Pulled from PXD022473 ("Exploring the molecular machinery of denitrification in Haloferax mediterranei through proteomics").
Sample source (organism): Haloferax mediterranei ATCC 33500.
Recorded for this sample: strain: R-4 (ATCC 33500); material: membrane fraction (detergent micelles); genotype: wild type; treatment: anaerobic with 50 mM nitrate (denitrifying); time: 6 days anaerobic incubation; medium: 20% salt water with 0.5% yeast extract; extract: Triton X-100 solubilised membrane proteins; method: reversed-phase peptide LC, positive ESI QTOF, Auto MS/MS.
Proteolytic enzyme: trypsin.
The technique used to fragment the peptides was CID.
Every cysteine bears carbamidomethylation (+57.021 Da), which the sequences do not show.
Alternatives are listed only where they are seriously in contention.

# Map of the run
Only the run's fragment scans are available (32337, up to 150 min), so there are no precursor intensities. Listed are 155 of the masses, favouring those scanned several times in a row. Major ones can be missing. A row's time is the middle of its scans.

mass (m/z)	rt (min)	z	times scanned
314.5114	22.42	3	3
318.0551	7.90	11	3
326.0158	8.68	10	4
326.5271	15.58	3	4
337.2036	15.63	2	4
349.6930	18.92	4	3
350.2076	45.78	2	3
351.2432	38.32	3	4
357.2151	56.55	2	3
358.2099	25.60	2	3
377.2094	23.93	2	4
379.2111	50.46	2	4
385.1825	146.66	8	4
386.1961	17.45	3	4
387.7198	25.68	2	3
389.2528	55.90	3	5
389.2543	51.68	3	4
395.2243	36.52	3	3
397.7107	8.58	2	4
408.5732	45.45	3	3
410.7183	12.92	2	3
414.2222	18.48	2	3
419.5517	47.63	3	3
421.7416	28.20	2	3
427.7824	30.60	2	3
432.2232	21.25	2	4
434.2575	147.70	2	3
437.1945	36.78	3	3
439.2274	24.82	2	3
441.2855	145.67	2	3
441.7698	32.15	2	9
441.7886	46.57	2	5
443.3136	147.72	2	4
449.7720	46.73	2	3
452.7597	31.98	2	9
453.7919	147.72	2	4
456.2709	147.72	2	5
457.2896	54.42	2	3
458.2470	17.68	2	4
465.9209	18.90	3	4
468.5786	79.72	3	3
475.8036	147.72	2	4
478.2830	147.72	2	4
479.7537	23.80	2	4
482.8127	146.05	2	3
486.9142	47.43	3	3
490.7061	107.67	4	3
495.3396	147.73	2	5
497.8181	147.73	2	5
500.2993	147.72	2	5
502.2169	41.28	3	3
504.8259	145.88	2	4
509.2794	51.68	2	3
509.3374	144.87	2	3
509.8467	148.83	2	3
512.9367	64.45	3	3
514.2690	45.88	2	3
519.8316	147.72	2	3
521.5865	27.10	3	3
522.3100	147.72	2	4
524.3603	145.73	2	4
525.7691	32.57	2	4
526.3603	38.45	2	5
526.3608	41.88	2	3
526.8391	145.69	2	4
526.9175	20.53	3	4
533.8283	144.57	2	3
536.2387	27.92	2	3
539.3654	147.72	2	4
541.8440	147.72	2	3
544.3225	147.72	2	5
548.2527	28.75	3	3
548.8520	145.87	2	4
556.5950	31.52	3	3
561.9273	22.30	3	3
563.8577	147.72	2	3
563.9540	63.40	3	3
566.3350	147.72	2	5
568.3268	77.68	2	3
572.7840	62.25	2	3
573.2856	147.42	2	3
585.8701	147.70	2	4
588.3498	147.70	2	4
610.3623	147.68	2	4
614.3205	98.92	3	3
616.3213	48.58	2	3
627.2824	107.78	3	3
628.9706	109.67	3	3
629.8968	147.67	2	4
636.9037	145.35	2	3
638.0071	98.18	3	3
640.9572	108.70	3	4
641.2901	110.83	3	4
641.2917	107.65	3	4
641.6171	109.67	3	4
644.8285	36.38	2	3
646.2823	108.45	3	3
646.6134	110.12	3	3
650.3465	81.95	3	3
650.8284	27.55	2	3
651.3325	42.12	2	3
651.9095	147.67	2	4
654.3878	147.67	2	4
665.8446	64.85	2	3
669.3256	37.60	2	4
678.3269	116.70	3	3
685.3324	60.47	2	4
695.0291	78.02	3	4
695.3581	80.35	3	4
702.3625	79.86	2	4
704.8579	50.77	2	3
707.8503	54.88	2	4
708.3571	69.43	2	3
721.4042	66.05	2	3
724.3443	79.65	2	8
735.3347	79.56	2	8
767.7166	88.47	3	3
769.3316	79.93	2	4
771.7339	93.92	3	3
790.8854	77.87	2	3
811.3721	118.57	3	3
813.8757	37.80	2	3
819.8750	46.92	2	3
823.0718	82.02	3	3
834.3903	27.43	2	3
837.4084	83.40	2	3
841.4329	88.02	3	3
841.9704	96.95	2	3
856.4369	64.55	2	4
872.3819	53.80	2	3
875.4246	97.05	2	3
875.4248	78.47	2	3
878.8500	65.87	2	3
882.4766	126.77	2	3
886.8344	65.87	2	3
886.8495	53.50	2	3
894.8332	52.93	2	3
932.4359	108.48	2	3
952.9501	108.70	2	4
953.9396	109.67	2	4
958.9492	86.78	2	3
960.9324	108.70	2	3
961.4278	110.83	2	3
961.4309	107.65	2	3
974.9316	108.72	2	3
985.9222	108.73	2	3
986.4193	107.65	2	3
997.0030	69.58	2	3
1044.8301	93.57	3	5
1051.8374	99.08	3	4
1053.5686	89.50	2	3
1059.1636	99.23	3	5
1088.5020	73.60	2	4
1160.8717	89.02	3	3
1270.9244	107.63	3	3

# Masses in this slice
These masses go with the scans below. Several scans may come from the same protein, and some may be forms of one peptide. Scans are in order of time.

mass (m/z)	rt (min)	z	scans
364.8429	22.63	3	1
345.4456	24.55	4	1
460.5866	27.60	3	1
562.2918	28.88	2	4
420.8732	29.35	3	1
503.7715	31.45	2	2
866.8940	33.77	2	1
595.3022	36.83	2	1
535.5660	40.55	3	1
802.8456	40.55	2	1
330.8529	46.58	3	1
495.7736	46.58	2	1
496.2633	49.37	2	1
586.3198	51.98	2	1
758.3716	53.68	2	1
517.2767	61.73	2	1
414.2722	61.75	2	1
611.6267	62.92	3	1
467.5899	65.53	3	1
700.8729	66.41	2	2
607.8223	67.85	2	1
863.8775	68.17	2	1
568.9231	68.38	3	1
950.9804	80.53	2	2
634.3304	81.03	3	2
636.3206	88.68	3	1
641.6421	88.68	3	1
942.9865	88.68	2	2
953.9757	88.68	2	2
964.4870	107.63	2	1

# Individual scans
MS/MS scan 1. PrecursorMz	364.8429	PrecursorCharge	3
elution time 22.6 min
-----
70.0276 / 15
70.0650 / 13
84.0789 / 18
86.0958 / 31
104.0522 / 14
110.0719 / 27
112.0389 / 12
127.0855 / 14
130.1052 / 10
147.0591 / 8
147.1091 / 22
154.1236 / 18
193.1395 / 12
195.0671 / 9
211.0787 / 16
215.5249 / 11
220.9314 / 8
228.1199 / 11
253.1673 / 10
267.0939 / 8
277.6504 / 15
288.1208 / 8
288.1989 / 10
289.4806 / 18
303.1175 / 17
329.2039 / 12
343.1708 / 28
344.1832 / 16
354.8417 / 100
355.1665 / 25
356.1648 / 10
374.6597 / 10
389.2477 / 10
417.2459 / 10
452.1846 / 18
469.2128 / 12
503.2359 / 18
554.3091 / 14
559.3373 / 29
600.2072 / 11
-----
Top hit: unassigned

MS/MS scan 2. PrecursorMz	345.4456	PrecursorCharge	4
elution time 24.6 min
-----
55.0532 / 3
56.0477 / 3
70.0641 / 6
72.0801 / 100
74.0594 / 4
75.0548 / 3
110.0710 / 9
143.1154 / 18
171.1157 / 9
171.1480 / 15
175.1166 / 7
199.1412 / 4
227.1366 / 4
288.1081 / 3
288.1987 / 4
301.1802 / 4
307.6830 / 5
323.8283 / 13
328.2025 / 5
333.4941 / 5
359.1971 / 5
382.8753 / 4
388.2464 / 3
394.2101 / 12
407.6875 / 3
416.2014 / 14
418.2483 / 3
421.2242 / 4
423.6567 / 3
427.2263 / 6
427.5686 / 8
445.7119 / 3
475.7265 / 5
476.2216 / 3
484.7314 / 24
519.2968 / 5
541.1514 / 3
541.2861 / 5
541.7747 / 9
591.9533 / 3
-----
Top hit: VVVIHDDVNGRR
Est. probability: 99%
Other contenders: none in contention
From: Lipoprotein (HFX_0491, I3R1W2)
Labelled peaks:
mz,ion
175.1166,y1
388.2464,y3
301.1802,y5^2
416.2014,y7^2
484.7314,y8^2
541.2861,y9^2
394.2101,y10^3
427.2263,y11^3
199.1412,b2
407.6875,y7-NH3^2
475.7265,y8-H2O^2
476.2216,y8-NH3^2
171.1480,a2
72.0801,imm V
110.0710,imm H

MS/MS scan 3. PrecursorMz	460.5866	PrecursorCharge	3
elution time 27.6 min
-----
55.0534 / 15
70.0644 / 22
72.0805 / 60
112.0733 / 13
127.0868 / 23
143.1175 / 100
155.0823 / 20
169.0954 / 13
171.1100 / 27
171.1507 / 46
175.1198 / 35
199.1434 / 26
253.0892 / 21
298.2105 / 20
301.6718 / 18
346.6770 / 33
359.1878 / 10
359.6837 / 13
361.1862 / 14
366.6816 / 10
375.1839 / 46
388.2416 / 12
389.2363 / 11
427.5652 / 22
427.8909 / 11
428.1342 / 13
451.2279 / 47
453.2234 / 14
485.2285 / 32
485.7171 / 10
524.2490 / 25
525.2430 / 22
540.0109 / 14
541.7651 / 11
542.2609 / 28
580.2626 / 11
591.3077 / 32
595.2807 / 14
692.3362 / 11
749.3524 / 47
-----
Relative to scan 2, this peptide measures about 0.98 Da heavier. The peaks in common include scan 2's b2, y1 and y3. Moved by the same mass, divided by the ion's charge: that scan's y5^2 to 301.6718, y8^2 to 485.2285, y9^2 to 541.7651, y11^3 to 427.5652.
Top hit: VVVIHDDVN[Deamidated]GRR
Est. probability: 95%
Other contenders: none in contention
From: Lipoprotein (HFX_0491, I3R1W2)
Labelled peaks:
mz,ion
175.1198,y1
388.2416,y3
301.6718,y5^2
359.1878,y6^2
485.2285,y8^2
541.7651,y9^2
591.3077,y10^2
427.5652,y11^3
199.1434,b2
298.2105,b3
171.1507,a2
72.0805,imm V

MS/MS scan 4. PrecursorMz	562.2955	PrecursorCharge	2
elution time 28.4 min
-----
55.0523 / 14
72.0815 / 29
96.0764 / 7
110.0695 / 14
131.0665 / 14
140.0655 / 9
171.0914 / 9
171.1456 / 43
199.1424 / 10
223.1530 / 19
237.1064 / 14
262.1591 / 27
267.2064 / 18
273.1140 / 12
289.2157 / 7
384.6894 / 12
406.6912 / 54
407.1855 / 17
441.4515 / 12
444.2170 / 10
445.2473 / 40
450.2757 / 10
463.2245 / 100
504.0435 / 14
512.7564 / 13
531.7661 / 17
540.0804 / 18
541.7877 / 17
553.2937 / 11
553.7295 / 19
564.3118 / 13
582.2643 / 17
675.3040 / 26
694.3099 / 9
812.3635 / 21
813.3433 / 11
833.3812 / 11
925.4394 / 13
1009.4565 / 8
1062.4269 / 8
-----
Top hit: VVIHDDVNGR
Est. probability: 99%
Other contenders: none in contention
From: Lipoprotein (HFX_0491, I3R1W2)
Labelled peaks:
mz,ion
445.2473,y4
675.3040,y6
812.3635,y7
406.6912,y7^2
925.4394,y8
463.2245,y8^2
512.7564,y9^2
199.1424,b2
564.3118,b5
171.1456,a2
553.2937,p-H2O^2
72.0815,imm V
110.0695,imm H

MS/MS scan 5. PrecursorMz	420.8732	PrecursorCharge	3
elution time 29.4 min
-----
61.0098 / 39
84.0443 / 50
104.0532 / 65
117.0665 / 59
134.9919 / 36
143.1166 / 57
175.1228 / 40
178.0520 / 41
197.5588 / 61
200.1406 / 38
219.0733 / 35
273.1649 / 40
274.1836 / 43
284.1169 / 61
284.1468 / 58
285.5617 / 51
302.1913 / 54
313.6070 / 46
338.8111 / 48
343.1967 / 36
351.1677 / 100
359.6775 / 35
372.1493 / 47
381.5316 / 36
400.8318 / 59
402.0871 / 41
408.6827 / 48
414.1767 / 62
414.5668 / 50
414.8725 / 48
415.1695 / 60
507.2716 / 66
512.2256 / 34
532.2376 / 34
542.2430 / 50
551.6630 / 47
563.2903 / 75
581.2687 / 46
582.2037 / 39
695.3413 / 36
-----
Top hit: no confident match

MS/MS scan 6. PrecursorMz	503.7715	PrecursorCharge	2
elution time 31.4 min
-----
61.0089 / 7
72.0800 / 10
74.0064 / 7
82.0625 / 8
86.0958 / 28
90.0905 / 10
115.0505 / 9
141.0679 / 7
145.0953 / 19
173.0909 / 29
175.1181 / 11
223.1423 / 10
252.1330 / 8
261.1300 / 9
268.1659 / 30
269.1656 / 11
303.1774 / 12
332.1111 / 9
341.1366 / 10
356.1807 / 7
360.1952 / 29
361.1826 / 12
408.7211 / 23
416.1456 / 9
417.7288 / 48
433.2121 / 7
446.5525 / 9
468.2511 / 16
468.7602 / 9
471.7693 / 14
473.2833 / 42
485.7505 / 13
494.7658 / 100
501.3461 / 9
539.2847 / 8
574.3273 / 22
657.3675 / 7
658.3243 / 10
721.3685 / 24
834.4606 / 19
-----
Top hit: ATLM[Oxidation]TLGQR
Est. probability: 99%
Other contenders: none in contention
From: DUF2267 domain-containing protein (HFX_1777, I3R5H2)
Labelled peaks:
mz,ion
175.1181,y1
303.1774,y2
360.1952,y3
473.2833,y4
574.3273,y5
721.3685,y6
361.1826,y6^2
834.4606,y7
417.7288,y7^2
468.2511,y8^2
173.0909,b2
433.2121,b4
657.3675,y6-CH4SO
408.7211,y7-H2O^2
268.1659,b3-H2O
145.0953,a2
471.7693,p-CH4SO^2
494.7658,p-H2O^2
86.0958,imm L/I

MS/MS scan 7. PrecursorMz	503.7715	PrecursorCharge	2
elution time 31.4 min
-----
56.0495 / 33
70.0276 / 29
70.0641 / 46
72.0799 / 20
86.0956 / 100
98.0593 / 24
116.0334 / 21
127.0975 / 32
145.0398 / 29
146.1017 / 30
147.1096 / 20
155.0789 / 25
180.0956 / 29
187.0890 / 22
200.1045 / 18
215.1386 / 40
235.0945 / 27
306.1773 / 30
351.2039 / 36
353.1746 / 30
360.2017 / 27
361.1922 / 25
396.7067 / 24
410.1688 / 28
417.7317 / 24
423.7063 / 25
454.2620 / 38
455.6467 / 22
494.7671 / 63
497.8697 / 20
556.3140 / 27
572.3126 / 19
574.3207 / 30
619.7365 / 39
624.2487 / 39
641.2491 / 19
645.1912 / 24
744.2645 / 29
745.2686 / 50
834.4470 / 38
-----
The same precursor as scan 6 and at about the same time. The peaks in common include that scan's y3, y5, y6^2, y7 and y7^2.
Top hit: ATLM[Oxidation]TLGQR
Est. probability: 95%
Other contenders: none in contention
From: DUF2267 domain-containing protein (HFX_1777, I3R5H2)
Labelled peaks:
mz,ion
360.2017,y3
574.3207,y5
361.1922,y6^2
834.4470,y7
417.7317,y7^2
556.3140,y5-H2O
155.0789,b2-H2O
494.7671,p-H2O^2
86.0956,imm L/I

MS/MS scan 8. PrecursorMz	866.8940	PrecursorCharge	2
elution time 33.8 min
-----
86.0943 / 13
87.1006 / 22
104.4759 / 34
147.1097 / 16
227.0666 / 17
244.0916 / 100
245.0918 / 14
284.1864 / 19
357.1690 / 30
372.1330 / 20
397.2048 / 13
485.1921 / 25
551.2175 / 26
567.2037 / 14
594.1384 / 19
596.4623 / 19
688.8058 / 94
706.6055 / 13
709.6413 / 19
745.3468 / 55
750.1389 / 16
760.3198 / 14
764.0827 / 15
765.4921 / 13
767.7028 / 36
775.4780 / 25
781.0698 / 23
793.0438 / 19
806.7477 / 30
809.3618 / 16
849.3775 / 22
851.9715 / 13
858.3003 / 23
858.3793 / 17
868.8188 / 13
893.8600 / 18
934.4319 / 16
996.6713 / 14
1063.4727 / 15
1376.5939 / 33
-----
Top hit: DQLPESESDENWRK
Est. probability: 90%
Other contenders: none in contention
From: DUF2267 domain-containing protein (HFX_1777, I3R5H2)
Labelled peaks:
mz,ion
147.1097,y1
934.4319,y7
1063.4727,y8
1376.5939,y11
688.8058,y11^2
745.3468,y12^2
244.0916,b2
227.0666,b2-NH3
858.3793,p-NH3^2
86.0943,imm L/I

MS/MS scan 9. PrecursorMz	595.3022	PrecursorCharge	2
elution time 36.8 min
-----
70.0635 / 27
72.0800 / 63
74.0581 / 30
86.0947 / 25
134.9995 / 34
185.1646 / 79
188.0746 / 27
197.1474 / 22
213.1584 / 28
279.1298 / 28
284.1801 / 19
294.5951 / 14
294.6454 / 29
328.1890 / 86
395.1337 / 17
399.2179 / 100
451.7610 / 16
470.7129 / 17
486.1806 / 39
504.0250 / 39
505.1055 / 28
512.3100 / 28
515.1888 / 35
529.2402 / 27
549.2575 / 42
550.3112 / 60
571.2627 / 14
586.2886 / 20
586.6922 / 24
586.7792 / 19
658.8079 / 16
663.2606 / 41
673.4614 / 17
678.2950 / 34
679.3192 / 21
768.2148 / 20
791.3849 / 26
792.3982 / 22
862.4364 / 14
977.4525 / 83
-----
Top hit: VLDAIEESSAR
Est. probability: 90%
Other contenders: none in contention
From: 3-hydroxybutyryl-CoA dehydratase (paaG, I3RB65)
Labelled peaks:
mz,ion
549.2575,y5
678.2950,y6
791.3849,y7
862.4364,y8
977.4525,y9
213.1584,b2
328.1890,b3
399.2179,b4
512.3100,b5
185.1646,a2
586.2886,p-H2O^2
586.7792,p-NH3^2
72.0800,imm V
86.0947,imm L/I

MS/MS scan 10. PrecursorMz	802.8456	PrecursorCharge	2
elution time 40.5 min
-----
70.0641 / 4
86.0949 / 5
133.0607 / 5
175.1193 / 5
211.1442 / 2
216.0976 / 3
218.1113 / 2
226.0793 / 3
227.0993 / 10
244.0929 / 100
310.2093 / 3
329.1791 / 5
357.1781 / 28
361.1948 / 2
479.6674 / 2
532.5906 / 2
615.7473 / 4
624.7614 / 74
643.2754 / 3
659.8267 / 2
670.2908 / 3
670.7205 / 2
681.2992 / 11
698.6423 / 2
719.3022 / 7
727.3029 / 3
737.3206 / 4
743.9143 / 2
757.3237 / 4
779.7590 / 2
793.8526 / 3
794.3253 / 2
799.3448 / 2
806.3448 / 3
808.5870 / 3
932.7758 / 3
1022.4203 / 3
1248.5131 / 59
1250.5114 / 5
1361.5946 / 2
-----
Relative to scan 8, this peptide measures about 128.10 Da lighter. Recurring here: scan 8's b2. Shifted by that mass, divided by the ion's charge: scan 8's y7 to 806.3448 (y6 here), y11 to 1248.5131 (y10 here), y11^2 to 624.7614 (y10^2 here), y12^2 to 681.2992 (y11^2 here).
Top hit: DQLPESESDENWR
Est. probability: 99%
Other contenders: none in contention
From: DUF2267 domain-containing protein (HFX_1777, I3R5H2)
Labelled peaks:
mz,ion
175.1193,y1
361.1948,y2
719.3022,y5
806.3448,y6
1022.4203,y8
1248.5131,y10
624.7614,y10^2
1361.5946,y11
681.2992,y11^2
244.0929,b2
357.1781,b3
799.3448,b7
615.7473,y10-H2O^2
226.0793,b2-H2O
216.0976,a2
329.1791,a3
794.3253,p-NH3^2
211.1442,LP internal
70.0641,imm P
86.0949,imm L/I

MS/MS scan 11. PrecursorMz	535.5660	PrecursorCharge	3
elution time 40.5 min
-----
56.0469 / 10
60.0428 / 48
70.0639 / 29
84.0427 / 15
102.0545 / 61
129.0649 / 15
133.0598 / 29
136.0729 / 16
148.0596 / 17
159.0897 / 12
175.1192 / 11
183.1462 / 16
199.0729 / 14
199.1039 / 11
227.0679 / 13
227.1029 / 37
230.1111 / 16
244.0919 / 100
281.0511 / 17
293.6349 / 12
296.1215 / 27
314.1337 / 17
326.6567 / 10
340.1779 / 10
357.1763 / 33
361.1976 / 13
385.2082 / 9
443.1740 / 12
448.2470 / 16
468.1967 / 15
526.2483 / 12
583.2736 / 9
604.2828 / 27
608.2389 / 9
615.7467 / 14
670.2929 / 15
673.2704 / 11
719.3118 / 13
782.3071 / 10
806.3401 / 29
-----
The same neutral mass as scan 10, in a different charge state and at about the same time. Recurring here: scan 10's b2, b3, y1, y2, y5 and y6.
Top hit: DQLPESESDENWR
Est. probability: 99%
Other contenders: none in contention
From: DUF2267 domain-containing protein (HFX_1777, I3R5H2)
Labelled peaks:
mz,ion
175.1192,y1
361.1976,y2
604.2828,y4
719.3118,y5
806.3401,y6
468.1967,y7^2
244.0919,b2
357.1763,b3
583.2736,b5
670.2929,b6
293.6349,y4-H2O^2
615.7467,y10-H2O^2
227.0679,b2-NH3
782.3071,b7-NH3
227.1029,PE internal
296.1215,PES-H2O internal
314.1337,PES internal
443.1740,PESE internal
70.0639,imm P
102.0545,imm E
159.0897,imm W

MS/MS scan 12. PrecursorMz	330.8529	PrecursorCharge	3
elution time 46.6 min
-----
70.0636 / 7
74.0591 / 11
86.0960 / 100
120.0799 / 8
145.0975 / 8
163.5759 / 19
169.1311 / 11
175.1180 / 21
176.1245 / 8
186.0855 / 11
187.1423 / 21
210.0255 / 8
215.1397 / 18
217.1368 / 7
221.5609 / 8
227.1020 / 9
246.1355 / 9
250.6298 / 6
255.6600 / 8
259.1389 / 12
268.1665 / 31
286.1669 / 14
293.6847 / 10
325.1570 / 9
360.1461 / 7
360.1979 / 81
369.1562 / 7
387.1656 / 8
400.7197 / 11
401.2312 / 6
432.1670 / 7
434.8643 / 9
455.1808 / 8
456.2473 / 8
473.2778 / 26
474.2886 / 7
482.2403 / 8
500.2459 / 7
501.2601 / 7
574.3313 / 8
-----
Relative to scan 6, the neutral mass is about 15.99 Da lighter. Shared peaks include that scan's y1, y3, y4 and y5.
Top hit: ATLMTLGQR
Est. probability: 99%
Other contenders: none in contention
From: DUF2267 domain-containing protein (HFX_1777, I3R5H2)
Labelled peaks:
mz,ion
175.1180,y1
360.1979,y3
473.2778,y4
574.3313,y5
400.7197,y7-H2O^2
268.1665,b3-H2O
500.2459,b5-H2O
145.0975,a2
186.0855,GQ internal
187.1423,TL-CO internal
215.1397,TL internal
74.0591,imm T
86.0960,imm L/I

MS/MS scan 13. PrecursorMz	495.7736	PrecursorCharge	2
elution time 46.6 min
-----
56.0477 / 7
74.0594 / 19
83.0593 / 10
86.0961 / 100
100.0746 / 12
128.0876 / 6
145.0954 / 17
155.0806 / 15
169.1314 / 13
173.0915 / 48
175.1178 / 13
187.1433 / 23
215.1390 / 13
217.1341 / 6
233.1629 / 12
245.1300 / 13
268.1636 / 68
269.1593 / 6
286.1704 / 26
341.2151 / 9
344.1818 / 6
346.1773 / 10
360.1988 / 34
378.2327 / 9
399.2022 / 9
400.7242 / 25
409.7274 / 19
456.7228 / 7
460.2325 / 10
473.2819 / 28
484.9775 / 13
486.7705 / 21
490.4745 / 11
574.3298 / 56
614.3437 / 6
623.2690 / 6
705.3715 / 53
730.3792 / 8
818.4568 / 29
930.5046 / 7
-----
Same neutral mass as scan 12, at another charge and at about the same time. Shared peaks include scan 12's y1, y3, y4 and y5.
Top hit: ATLMTLGQR
Est. probability: 99%
Other contenders: none in contention
From: DUF2267 domain-containing protein (HFX_1777, I3R5H2)
Labelled peaks:
mz,ion
175.1178,y1
360.1988,y3
473.2819,y4
574.3298,y5
705.3715,y6
818.4568,y7
409.7274,y7^2
173.0915,b2
286.1704,b3
344.1818,y6-H2O^2
400.7242,y7-H2O^2
155.0806,b2-H2O
268.1636,b3-H2O
399.2022,b4-H2O
145.0954,a2
486.7705,p-H2O^2
187.1433,TL-CO internal
215.1390,TL internal
217.1341,LM-CO internal
245.1300,LM internal
346.1773,TLM internal
74.0594,imm T
86.0961,imm L/I

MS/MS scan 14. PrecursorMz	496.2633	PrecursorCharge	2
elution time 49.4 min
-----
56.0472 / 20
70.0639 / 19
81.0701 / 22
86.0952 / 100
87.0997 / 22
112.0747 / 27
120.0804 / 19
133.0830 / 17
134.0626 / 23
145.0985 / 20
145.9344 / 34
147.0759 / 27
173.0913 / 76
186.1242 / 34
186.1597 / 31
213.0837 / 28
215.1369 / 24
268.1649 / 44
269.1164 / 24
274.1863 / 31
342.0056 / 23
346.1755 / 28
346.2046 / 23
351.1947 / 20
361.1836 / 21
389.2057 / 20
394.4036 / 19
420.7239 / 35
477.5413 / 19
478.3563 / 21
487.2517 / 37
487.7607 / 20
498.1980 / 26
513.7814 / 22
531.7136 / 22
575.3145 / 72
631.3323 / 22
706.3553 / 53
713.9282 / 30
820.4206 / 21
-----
Against scan 13, this peptide measures about 0.98 Da heavier. The peaks in common include scan 13's b2. Shifted by that mass: scan 13's y3 to 361.1836, y5 to 575.3145, y6 to 706.3553.
Top hit: ATLMTLGQ[Deamidated]R
Est. probability: 95%
Other contenders: none in contention
From: DUF2267 domain-containing protein (HFX_1777, I3R5H2)
Labelled peaks:
mz,ion
361.1836,y3
575.3145,y5
706.3553,y6
173.0913,b2
268.1649,b3-H2O
145.0985,a2
487.2517,p-H2O^2
487.7607,p-NH3^2
86.0952,imm L/I
87.0997,imm L/I iso1

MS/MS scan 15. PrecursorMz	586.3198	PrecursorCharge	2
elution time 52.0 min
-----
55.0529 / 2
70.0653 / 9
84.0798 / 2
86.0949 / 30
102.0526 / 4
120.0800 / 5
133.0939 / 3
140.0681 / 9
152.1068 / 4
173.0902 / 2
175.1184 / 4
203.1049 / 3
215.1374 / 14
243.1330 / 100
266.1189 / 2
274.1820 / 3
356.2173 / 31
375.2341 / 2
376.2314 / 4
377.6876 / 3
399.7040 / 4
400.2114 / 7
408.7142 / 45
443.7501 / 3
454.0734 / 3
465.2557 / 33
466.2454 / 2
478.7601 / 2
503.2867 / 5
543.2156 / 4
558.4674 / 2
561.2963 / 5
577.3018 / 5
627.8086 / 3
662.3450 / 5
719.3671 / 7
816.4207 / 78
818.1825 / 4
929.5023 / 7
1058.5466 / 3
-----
Top hit: LELPGTGETVR
Est. probability: 99%
Other contenders: none in contention
From: DUF2267 domain-containing protein (HFX_1777, I3R5H2)
Labelled peaks:
mz,ion
175.1184,y1
375.2341,y3
561.2963,y5
662.3450,y6
719.3671,y7
816.4207,y8
408.7142,y8^2
929.5023,y9
465.2557,y9^2
1058.5466,y10
243.1330,b2
356.2173,b3
399.7040,y8-H2O^2
215.1374,a2
70.0653,imm P
86.0949,imm L/I

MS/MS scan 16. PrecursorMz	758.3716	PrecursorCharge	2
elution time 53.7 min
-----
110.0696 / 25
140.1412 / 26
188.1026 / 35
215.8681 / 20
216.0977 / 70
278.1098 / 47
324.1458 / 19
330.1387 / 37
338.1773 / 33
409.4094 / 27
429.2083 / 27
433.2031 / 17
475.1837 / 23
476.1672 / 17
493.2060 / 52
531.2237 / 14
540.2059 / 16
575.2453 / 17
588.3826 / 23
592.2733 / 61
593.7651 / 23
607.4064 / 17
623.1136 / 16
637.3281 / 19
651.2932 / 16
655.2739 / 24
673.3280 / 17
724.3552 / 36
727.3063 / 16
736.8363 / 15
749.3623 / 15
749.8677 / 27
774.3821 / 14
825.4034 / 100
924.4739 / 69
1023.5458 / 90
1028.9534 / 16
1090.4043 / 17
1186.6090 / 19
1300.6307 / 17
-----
Top hit: NTNYVVTSDALYR
Est. probability: 90%
Other contenders: none in contention
From: Membrane protein (HFX_1273, I3R426)
Labelled peaks:
mz,ion
338.1773,y2
637.3281,y5
724.3552,y6
825.4034,y7
924.4739,y8
1023.5458,y9
1186.6090,y10
1300.6307,y11
216.0977,b2
330.1387,b3
493.2060,b4
592.2733,b5
575.2453,b5-NH3
673.3280,b6-H2O
774.3821,b7-H2O
188.1026,a2
749.3623,p-H2O^2
749.8677,p-NH3^2
278.1098,NY internal

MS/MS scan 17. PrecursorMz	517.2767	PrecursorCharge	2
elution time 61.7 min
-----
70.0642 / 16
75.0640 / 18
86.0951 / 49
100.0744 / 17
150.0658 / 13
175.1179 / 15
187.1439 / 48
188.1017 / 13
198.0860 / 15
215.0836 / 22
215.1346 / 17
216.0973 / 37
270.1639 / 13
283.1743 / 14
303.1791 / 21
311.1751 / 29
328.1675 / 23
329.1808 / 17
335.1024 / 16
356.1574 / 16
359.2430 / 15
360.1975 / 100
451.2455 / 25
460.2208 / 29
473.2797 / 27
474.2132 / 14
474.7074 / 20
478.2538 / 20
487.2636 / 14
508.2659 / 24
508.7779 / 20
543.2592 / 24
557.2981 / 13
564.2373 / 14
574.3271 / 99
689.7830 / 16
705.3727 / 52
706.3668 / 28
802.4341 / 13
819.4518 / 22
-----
Relative to scan 12, the neutral mass is about 43.00 Da heavier. The peaks in common include that scan's y1, y3, y4 and y5.
Top hit: [Carbamyl]-ATLMTLGQR
Est. probability: 90%
Other contenders: none in contention
From: DUF2267 domain-containing protein (HFX_1777, I3R5H2)
Labelled peaks:
mz,ion
175.1179,y1
303.1791,y2
360.1975,y3
473.2797,y4
574.3271,y5
705.3727,y6
216.0973,b2
329.1808,b3
460.2208,b4
557.2981,y5-NH3
451.2455,y8-H2O^2
198.0860,b2-H2O
311.1751,b3-H2O
543.2592,b5-H2O
188.1017,a2
508.2659,p-H2O^2
86.0951,imm L/I

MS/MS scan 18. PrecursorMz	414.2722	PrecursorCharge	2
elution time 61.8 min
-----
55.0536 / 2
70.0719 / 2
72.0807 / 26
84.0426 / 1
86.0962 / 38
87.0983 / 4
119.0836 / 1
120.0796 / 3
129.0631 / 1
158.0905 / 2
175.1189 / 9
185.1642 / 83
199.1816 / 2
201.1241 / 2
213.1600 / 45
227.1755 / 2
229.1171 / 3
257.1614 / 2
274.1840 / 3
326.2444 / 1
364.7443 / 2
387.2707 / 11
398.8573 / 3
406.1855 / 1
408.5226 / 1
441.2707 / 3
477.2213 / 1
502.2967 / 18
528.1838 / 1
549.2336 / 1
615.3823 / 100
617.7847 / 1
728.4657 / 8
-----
Top hit: VIIDLVR
Est. probability: 99%
Other contenders: none in contention
From: DUF2267 domain-containing protein (HFX_1777, I3R5H2)
Labelled peaks:
mz,ion
175.1189,y1
274.1840,y2
387.2707,y3
502.2967,y4
615.3823,y5
728.4657,y6
213.1600,b2
326.2444,b3
441.2707,b4
158.0905,y1-NH3
257.1614,y2-NH3
185.1642,a2
199.1816,II-CO internal
201.1241,ID-CO internal
227.1755,II internal
229.1171,ID internal
72.0807,imm V
86.0962,imm L/I
87.0983,imm L/I iso1

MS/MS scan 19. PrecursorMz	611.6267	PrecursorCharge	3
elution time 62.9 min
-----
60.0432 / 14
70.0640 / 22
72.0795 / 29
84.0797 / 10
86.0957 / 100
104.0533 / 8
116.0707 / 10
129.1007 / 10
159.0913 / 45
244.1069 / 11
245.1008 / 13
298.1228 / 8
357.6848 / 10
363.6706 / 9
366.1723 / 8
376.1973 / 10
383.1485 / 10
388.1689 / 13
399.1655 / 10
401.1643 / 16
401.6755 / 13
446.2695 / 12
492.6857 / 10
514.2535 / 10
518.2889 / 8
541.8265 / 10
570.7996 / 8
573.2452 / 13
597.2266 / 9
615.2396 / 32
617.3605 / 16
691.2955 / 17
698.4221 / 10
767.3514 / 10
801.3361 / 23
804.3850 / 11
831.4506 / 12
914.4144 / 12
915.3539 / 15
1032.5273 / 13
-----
Top hit: KLFEVVDSGGWSEHNE
Est. probability: 90%
Other contenders: none in contention
From: DUF2267 domain-containing protein (HFX_1777, I3R5H2)
Labelled peaks:
mz,ion
399.1655,y3
615.2396,y5
401.1643,y6^2
915.3539,y8
518.2889,b4
617.3605,b5
831.4506,b7
1032.5273,b10
597.2266,y5-H2O
492.6857,y9-H2O^2
698.4221,b6-H2O
244.1069,GW internal
60.0432,imm S
72.0795,imm V
84.0797,imm K-NH3
86.0957,imm L/I
159.0913,imm W
Probably mixed in: MQQGQPMIILGEDSQR (3+, m/z 610.97): b5 573.2452, y6 691.2955, b7 801.3361, b8 914.4144

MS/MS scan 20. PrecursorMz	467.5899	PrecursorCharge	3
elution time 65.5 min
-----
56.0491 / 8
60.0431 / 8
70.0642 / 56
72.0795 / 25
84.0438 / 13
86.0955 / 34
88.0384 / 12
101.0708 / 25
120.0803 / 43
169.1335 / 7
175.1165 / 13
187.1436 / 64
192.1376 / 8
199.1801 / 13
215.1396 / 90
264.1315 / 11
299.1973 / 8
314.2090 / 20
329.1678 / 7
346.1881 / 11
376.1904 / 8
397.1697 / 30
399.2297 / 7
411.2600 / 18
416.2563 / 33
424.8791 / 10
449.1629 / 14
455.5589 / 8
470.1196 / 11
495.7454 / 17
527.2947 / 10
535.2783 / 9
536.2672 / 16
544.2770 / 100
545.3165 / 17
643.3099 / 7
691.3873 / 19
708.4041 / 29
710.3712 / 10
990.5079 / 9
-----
Top hit: TLVPPSDFQQLR
Est. probability: 99%
Other contenders: none in contention
From: DUF2267 domain-containing protein (HFX_1777, I3R5H2)
Labelled peaks:
mz,ion
175.1165,y1
416.2563,y3
691.3873,y5
990.5079,y8
495.7454,y8^2
544.2770,y9^2
215.1396,b2
314.2090,b3
411.2600,b4
710.3712,b7
399.2297,y3-NH3
527.2947,y4-NH3
535.2783,y9-H2O^2
187.1436,a2
397.1697,PPSD internal
60.0431,imm S
70.0642,imm P
72.0795,imm V
84.0438,imm Q-NH3
86.0955,imm L/I
88.0384,imm D
101.0708,imm Q
120.0803,imm F

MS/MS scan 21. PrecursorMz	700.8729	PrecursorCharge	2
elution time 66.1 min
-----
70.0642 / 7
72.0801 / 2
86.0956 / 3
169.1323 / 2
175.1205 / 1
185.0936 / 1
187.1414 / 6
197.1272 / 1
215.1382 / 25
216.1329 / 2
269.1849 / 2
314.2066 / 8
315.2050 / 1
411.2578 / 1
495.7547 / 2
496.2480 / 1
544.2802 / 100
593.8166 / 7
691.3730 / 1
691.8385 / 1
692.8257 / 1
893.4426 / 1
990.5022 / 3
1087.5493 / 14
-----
The same neutral mass as scan 20, at another charge. Shared peaks include scan 20's b2, b3, b4, y1, y8, y8^2 and y9^2.
Top hit: TLVPPSDFQQLR
Est. probability: 90%
Other contenders: none in contention
From: DUF2267 domain-containing protein (HFX_1777, I3R5H2)
Labelled peaks:
mz,ion
175.1205,y1
893.4426,y7
990.5022,y8
495.7547,y8^2
1087.5493,y9
544.2802,y9^2
593.8166,y10^2
215.1382,b2
314.2066,b3
411.2578,b4
197.1272,b2-H2O
187.1414,a2
185.0936,PS internal
70.0642,imm P
72.0801,imm V
86.0956,imm L/I

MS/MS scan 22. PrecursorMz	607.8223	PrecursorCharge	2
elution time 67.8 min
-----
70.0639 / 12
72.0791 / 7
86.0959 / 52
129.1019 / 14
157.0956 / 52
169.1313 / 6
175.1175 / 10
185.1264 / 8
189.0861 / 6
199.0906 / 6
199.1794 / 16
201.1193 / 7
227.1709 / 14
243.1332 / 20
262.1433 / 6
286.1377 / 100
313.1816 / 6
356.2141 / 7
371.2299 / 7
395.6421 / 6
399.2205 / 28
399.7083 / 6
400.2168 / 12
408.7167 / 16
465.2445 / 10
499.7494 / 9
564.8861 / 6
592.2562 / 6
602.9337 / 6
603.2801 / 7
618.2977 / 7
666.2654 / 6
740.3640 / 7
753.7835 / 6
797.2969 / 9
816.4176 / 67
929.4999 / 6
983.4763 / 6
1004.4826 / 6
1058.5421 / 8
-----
Top hit: [Carbamyl]-LELPGTGETVR
Est. probability: 40%
Other contenders: none in contention
From: DUF2267 domain-containing protein (HFX_1777, I3R5H2), if the peptide is right
Labelled peaks:
mz,ion
175.1175,y1
816.4176,y8
408.7167,y8^2
929.4999,y9
1058.5421,y10
157.0956,b1
286.1377,b2
399.2205,b3
399.7083,y8-H2O^2
129.1019,a1
371.2299,a3
243.1332,EL internal
70.0639,imm P
72.0791,imm V
86.0959,imm L/I

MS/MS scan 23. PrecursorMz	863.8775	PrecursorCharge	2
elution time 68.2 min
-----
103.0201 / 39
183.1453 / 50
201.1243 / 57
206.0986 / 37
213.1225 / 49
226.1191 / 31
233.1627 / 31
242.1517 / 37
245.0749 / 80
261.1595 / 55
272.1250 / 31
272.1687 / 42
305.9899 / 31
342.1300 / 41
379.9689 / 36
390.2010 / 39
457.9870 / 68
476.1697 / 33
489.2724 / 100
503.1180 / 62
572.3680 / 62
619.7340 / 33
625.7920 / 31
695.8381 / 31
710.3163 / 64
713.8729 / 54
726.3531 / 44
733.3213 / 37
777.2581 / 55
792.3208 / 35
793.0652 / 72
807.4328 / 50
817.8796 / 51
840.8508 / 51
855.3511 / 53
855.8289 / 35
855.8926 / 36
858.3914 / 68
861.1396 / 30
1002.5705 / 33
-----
Top hit: unidentified

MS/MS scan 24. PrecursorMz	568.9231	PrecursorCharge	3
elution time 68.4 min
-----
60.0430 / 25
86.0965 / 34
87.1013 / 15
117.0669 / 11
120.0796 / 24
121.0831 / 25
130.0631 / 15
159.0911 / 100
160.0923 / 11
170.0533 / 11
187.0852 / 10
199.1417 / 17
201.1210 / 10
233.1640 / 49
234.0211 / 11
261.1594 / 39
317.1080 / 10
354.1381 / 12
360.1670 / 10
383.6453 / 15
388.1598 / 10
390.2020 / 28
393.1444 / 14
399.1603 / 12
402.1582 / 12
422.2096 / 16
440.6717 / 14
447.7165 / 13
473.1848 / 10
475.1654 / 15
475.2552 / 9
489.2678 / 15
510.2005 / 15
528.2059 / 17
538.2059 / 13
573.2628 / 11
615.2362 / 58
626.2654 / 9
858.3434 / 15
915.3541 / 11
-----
Compared with scan 19, this peptide measures about 128.11 Da lighter. Recurring here: scan 19's y3, y5 and y8.
Top hit: LFEVVDSGGWSEHNE
Est. probability: 99%
Other contenders: none in contention
From: DUF2267 domain-containing protein (HFX_1777, I3R5H2)
Labelled peaks:
mz,ion
399.1603,y3
528.2059,y4
615.2362,y5
858.3434,y7
915.3541,y8
261.1594,b2
390.2020,b3
489.2678,b4
510.2005,y4-H2O
233.1640,a2
199.1417,VV internal
317.1080,DSGG internal
354.1381,SEH internal
388.1598,SGGW internal
475.2552,FEVV internal
60.0430,imm S
86.0965,imm L/I
120.0796,imm F
159.0911,imm W
160.0923,imm W iso1

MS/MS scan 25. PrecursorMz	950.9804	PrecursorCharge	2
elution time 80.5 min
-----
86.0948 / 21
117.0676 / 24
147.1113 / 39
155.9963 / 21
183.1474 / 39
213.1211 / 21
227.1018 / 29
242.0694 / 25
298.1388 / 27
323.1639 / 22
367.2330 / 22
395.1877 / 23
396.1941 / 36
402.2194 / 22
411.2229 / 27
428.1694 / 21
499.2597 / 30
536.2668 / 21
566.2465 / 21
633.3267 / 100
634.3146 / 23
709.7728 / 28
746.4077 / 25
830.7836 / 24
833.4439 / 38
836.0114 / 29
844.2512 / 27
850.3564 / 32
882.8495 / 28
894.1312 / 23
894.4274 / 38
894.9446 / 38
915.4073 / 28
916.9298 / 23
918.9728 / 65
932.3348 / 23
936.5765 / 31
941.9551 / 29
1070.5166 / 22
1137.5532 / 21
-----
Top hit: IPAESAEDLAASLPM[Oxidation]EIK
Est. probability: 90%
Other contenders: none in contention
From: DUF2267 domain-containing protein (HFX_1777, I3R5H2)
Labelled peaks:
mz,ion
147.1113,y1
536.2668,y4
633.3267,y5
746.4077,y6
833.4439,y7
894.4274,y17^2
411.2229,b4
1137.5532,b12-H2O
183.1474,a2
918.9728,p-CH4SO^2
941.9551,p-H2O^2
298.1388,PAE internal
86.0948,imm L/I

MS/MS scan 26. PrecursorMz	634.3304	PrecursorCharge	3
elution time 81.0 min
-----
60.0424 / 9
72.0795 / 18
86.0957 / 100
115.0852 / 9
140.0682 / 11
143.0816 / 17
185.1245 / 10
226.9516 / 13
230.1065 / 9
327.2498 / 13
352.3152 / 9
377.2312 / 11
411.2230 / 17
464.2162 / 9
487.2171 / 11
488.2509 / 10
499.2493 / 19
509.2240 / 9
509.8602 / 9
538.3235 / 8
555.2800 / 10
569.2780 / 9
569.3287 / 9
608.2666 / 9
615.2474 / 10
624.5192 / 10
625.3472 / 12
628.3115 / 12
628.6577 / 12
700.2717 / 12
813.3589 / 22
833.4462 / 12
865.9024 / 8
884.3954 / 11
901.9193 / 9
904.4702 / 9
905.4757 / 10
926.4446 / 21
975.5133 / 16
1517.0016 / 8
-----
Top hit: IPAESAEDLAASLPM[Oxidation]EIK
Est. probability: 90%
Other contenders: none in contention
From: DUF2267 domain-containing protein (HFX_1777, I3R5H2)
Labelled peaks:
mz,ion
833.4462,y7
904.4702,y8
975.5133,y9
411.2230,b4
813.3589,b8
926.4446,b9
569.3287,y5-CH4SO
487.2171,LPM[Oxidation]E internal
86.0957,imm L/I
905.4757,y8 iso1

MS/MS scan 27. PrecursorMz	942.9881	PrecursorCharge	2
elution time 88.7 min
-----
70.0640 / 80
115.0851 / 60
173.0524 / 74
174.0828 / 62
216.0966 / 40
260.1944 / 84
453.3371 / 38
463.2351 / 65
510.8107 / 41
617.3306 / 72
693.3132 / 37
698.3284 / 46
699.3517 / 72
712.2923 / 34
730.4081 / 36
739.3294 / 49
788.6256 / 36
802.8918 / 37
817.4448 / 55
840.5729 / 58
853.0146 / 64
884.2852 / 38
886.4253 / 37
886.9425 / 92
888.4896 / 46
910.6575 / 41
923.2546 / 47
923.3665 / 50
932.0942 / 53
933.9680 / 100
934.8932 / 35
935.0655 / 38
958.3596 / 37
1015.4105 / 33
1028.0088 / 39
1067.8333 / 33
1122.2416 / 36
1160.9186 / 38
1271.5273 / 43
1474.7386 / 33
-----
Against scan 25, the neutral mass is about 15.98 Da lighter. Shifted by that mass, divided by the ion's charge: that scan's y5 to 617.3306, y6 to 730.4081, y7 to 817.4448, y17^2 to 886.4253.
Top hit: IPAESAEDLAASLPMEIK
Est. probability: 90%
Other contenders: none in contention
From: DUF2267 domain-containing protein (HFX_1777, I3R5H2)
Labelled peaks:
mz,ion
260.1944,y2
617.3306,y5
730.4081,y6
817.4448,y7
888.4896,y8
1474.7386,y14
886.4253,y17^2
698.3284,b7
933.9680,p-H2O^2
70.0640,imm P

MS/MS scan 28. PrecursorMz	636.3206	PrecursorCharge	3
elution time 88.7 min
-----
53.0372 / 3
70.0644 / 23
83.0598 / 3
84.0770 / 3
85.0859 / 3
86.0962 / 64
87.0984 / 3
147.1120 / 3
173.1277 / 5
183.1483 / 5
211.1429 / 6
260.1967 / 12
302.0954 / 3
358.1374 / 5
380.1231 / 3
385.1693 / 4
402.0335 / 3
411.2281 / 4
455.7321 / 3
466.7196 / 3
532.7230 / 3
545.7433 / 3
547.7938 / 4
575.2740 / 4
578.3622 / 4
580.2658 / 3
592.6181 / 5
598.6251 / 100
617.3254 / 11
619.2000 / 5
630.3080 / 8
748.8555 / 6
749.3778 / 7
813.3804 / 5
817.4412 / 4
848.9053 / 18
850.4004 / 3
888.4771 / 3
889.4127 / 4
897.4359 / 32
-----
Compared with scan 27, the neutral mass is about 21.98 Da heavier. Shared peaks include scan 27's y2, y5, y7 and y8.
Top hit: IPAESAEDLAASLPMEIK with a sodium ion in place of a proton (+21.982 Da); the site is not settled
Est. probability: 90%
Other contenders: none in contention
From: DUF2267 domain-containing protein (HFX_1777, I3R5H2)
Labelled peaks:
mz,ion
147.1120,y1
260.1967,y2
617.3254,y5
817.4412,y7
888.4771,y8
748.8555,y14^2
813.3804,y15^2
848.9053,y16^2
897.4359,y17^2
598.6251,y17^3
211.1429,b2
411.2281,b4
183.1483,a2
630.3080,p-H2O^3
385.1693,PAES internal
70.0644,imm P
86.0962,imm L/I
87.0984,imm L/I iso1

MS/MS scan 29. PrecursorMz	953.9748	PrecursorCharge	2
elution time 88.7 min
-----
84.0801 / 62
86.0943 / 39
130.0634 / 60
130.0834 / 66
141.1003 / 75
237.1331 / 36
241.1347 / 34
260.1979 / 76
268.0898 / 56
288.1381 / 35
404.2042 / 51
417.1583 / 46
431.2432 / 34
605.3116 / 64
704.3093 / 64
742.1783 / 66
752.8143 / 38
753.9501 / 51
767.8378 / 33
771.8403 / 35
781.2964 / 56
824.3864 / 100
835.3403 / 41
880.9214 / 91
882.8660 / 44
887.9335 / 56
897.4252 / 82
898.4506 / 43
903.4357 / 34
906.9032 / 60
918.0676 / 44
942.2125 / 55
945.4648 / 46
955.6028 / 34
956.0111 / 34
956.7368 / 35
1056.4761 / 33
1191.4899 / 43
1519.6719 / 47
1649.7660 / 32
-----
Top hit: no peptide assigned

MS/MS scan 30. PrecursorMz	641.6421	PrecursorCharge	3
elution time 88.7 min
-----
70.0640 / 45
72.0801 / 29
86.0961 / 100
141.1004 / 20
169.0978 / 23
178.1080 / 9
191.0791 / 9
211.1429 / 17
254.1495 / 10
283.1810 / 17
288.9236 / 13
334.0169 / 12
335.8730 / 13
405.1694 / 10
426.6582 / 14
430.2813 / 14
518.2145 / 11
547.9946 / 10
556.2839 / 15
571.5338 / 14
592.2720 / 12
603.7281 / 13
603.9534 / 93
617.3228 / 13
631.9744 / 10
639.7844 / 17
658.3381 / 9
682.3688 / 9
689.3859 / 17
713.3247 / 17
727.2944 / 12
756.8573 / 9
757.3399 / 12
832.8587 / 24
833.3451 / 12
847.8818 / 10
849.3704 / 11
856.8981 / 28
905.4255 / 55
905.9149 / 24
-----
Top hit: no peptide assigned

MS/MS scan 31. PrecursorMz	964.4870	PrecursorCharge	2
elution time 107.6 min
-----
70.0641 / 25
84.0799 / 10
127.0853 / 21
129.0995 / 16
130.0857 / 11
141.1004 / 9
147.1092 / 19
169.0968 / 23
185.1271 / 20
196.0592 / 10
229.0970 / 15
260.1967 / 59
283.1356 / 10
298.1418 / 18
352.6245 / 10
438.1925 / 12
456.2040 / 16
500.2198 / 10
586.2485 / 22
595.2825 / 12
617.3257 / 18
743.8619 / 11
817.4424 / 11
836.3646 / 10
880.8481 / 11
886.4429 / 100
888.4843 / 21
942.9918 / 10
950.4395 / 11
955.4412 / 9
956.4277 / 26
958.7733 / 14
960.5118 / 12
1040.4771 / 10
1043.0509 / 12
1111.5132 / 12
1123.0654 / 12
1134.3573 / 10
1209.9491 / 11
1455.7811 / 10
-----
Top hit: [Carbamyl]-IPAESAEDLAASLPMEIK
Est. probability: 40%
Other contenders: none in contention
From: DUF2267 domain-containing protein (HFX_1777, I3R5H2), if the peptide is right
Labelled peaks:
mz,ion
147.1092,y1
260.1967,y2
617.3257,y5
817.4424,y7
888.4843,y8
886.4429,y17^2
1040.4771,b10
1111.5132,b11
130.0857,y1-NH3
129.0995,a1
456.2040,PAESA internal
70.0641,imm P
84.0799,imm K-NH3

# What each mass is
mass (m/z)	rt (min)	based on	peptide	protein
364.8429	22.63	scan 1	unknown	-
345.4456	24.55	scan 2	VVVIHDDVNGRR	Lipoprotein (I3R1W2)
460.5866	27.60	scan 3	VVVIHDDVN[Deamidated]GRR	Lipoprotein (I3R1W2)
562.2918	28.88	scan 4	VVIHDDVNGR	Lipoprotein (I3R1W2)
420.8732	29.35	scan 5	unknown	-
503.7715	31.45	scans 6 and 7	ATLM[Oxidation]TLGQR	DUF2267 domain-containing protein (I3R5H2)
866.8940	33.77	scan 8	DQLPESESDENWRK	DUF2267 domain-containing protein (I3R5H2)
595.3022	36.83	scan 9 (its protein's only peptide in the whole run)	VLDAIEESSAR	paaG (rests on one peptide)
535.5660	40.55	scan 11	DQLPESESDENWR	DUF2267 domain-containing protein (I3R5H2)
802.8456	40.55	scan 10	DQLPESESDENWR	DUF2267 domain-containing protein (I3R5H2)
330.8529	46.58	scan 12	ATLMTLGQR	DUF2267 domain-containing protein (I3R5H2)
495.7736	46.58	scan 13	ATLMTLGQR	DUF2267 domain-containing protein (I3R5H2)
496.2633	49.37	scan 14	ATLMTLGQ[Deamidated]R	DUF2267 domain-containing protein (I3R5H2)
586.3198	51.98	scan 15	LELPGTGETVR	DUF2267 domain-containing protein (I3R5H2)
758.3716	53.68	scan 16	NTNYVVTSDALYR	Membrane protein (I3R426)
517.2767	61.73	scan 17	[Carbamyl]-ATLMTLGQR	DUF2267 domain-containing protein (I3R5H2)
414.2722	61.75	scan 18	VIIDLVR	DUF2267 domain-containing protein (I3R5H2)
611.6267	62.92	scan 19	KLFEVVDSGGWSEHNE	DUF2267 domain-containing protein (I3R5H2)
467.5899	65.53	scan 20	TLVPPSDFQQLR	DUF2267 domain-containing protein (I3R5H2)
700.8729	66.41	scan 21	TLVPPSDFQQLR	DUF2267 domain-containing protein (I3R5H2)
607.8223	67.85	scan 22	[Carbamyl]-LELPGTGETVR (only a guess)	DUF2267 domain-containing protein (I3R5H2), if the peptide is right
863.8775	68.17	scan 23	unknown	-
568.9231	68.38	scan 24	LFEVVDSGGWSEHNE	DUF2267 domain-containing protein (I3R5H2)
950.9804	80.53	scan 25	IPAESAEDLAASLPM[Oxidation]EIK	DUF2267 domain-containing protein (I3R5H2)
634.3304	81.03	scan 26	IPAESAEDLAASLPM[Oxidation]EIK	DUF2267 domain-containing protein (I3R5H2)
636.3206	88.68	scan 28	IPAESAEDLAASLPMEIK and a sodium ion in place of a proton (+21.982 Da), position not fixed by the fragments	DUF2267 domain-containing protein (I3R5H2)
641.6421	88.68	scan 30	unknown	-
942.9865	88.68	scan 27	IPAESAEDLAASLPMEIK	DUF2267 domain-containing protein (I3R5H2)
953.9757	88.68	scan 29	unknown	-
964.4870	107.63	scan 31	[Carbamyl]-IPAESAEDLAASLPMEIK (only a guess)	DUF2267 domain-containing protein (I3R5H2), if the peptide is right

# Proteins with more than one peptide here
- Scans 2, 3 and 4: 2 peptides of Lipoprotein (HFX_0491, I3R1W2). These scans cover residues 144-155 of its 164 residues.
- Scans 6, 7, 8, 10, 11, 12, 13, 14, 15, 17, 18, 19, 20, 21, 24, 25, 26, 27 and 28: 9 peptides of DUF2267 domain-containing protein (HFX_1777, I3R5H2). These scans cover residues 14-24, 28-54 and 94-141 of its 141 residues. Scans 22 and 31 may belong here too.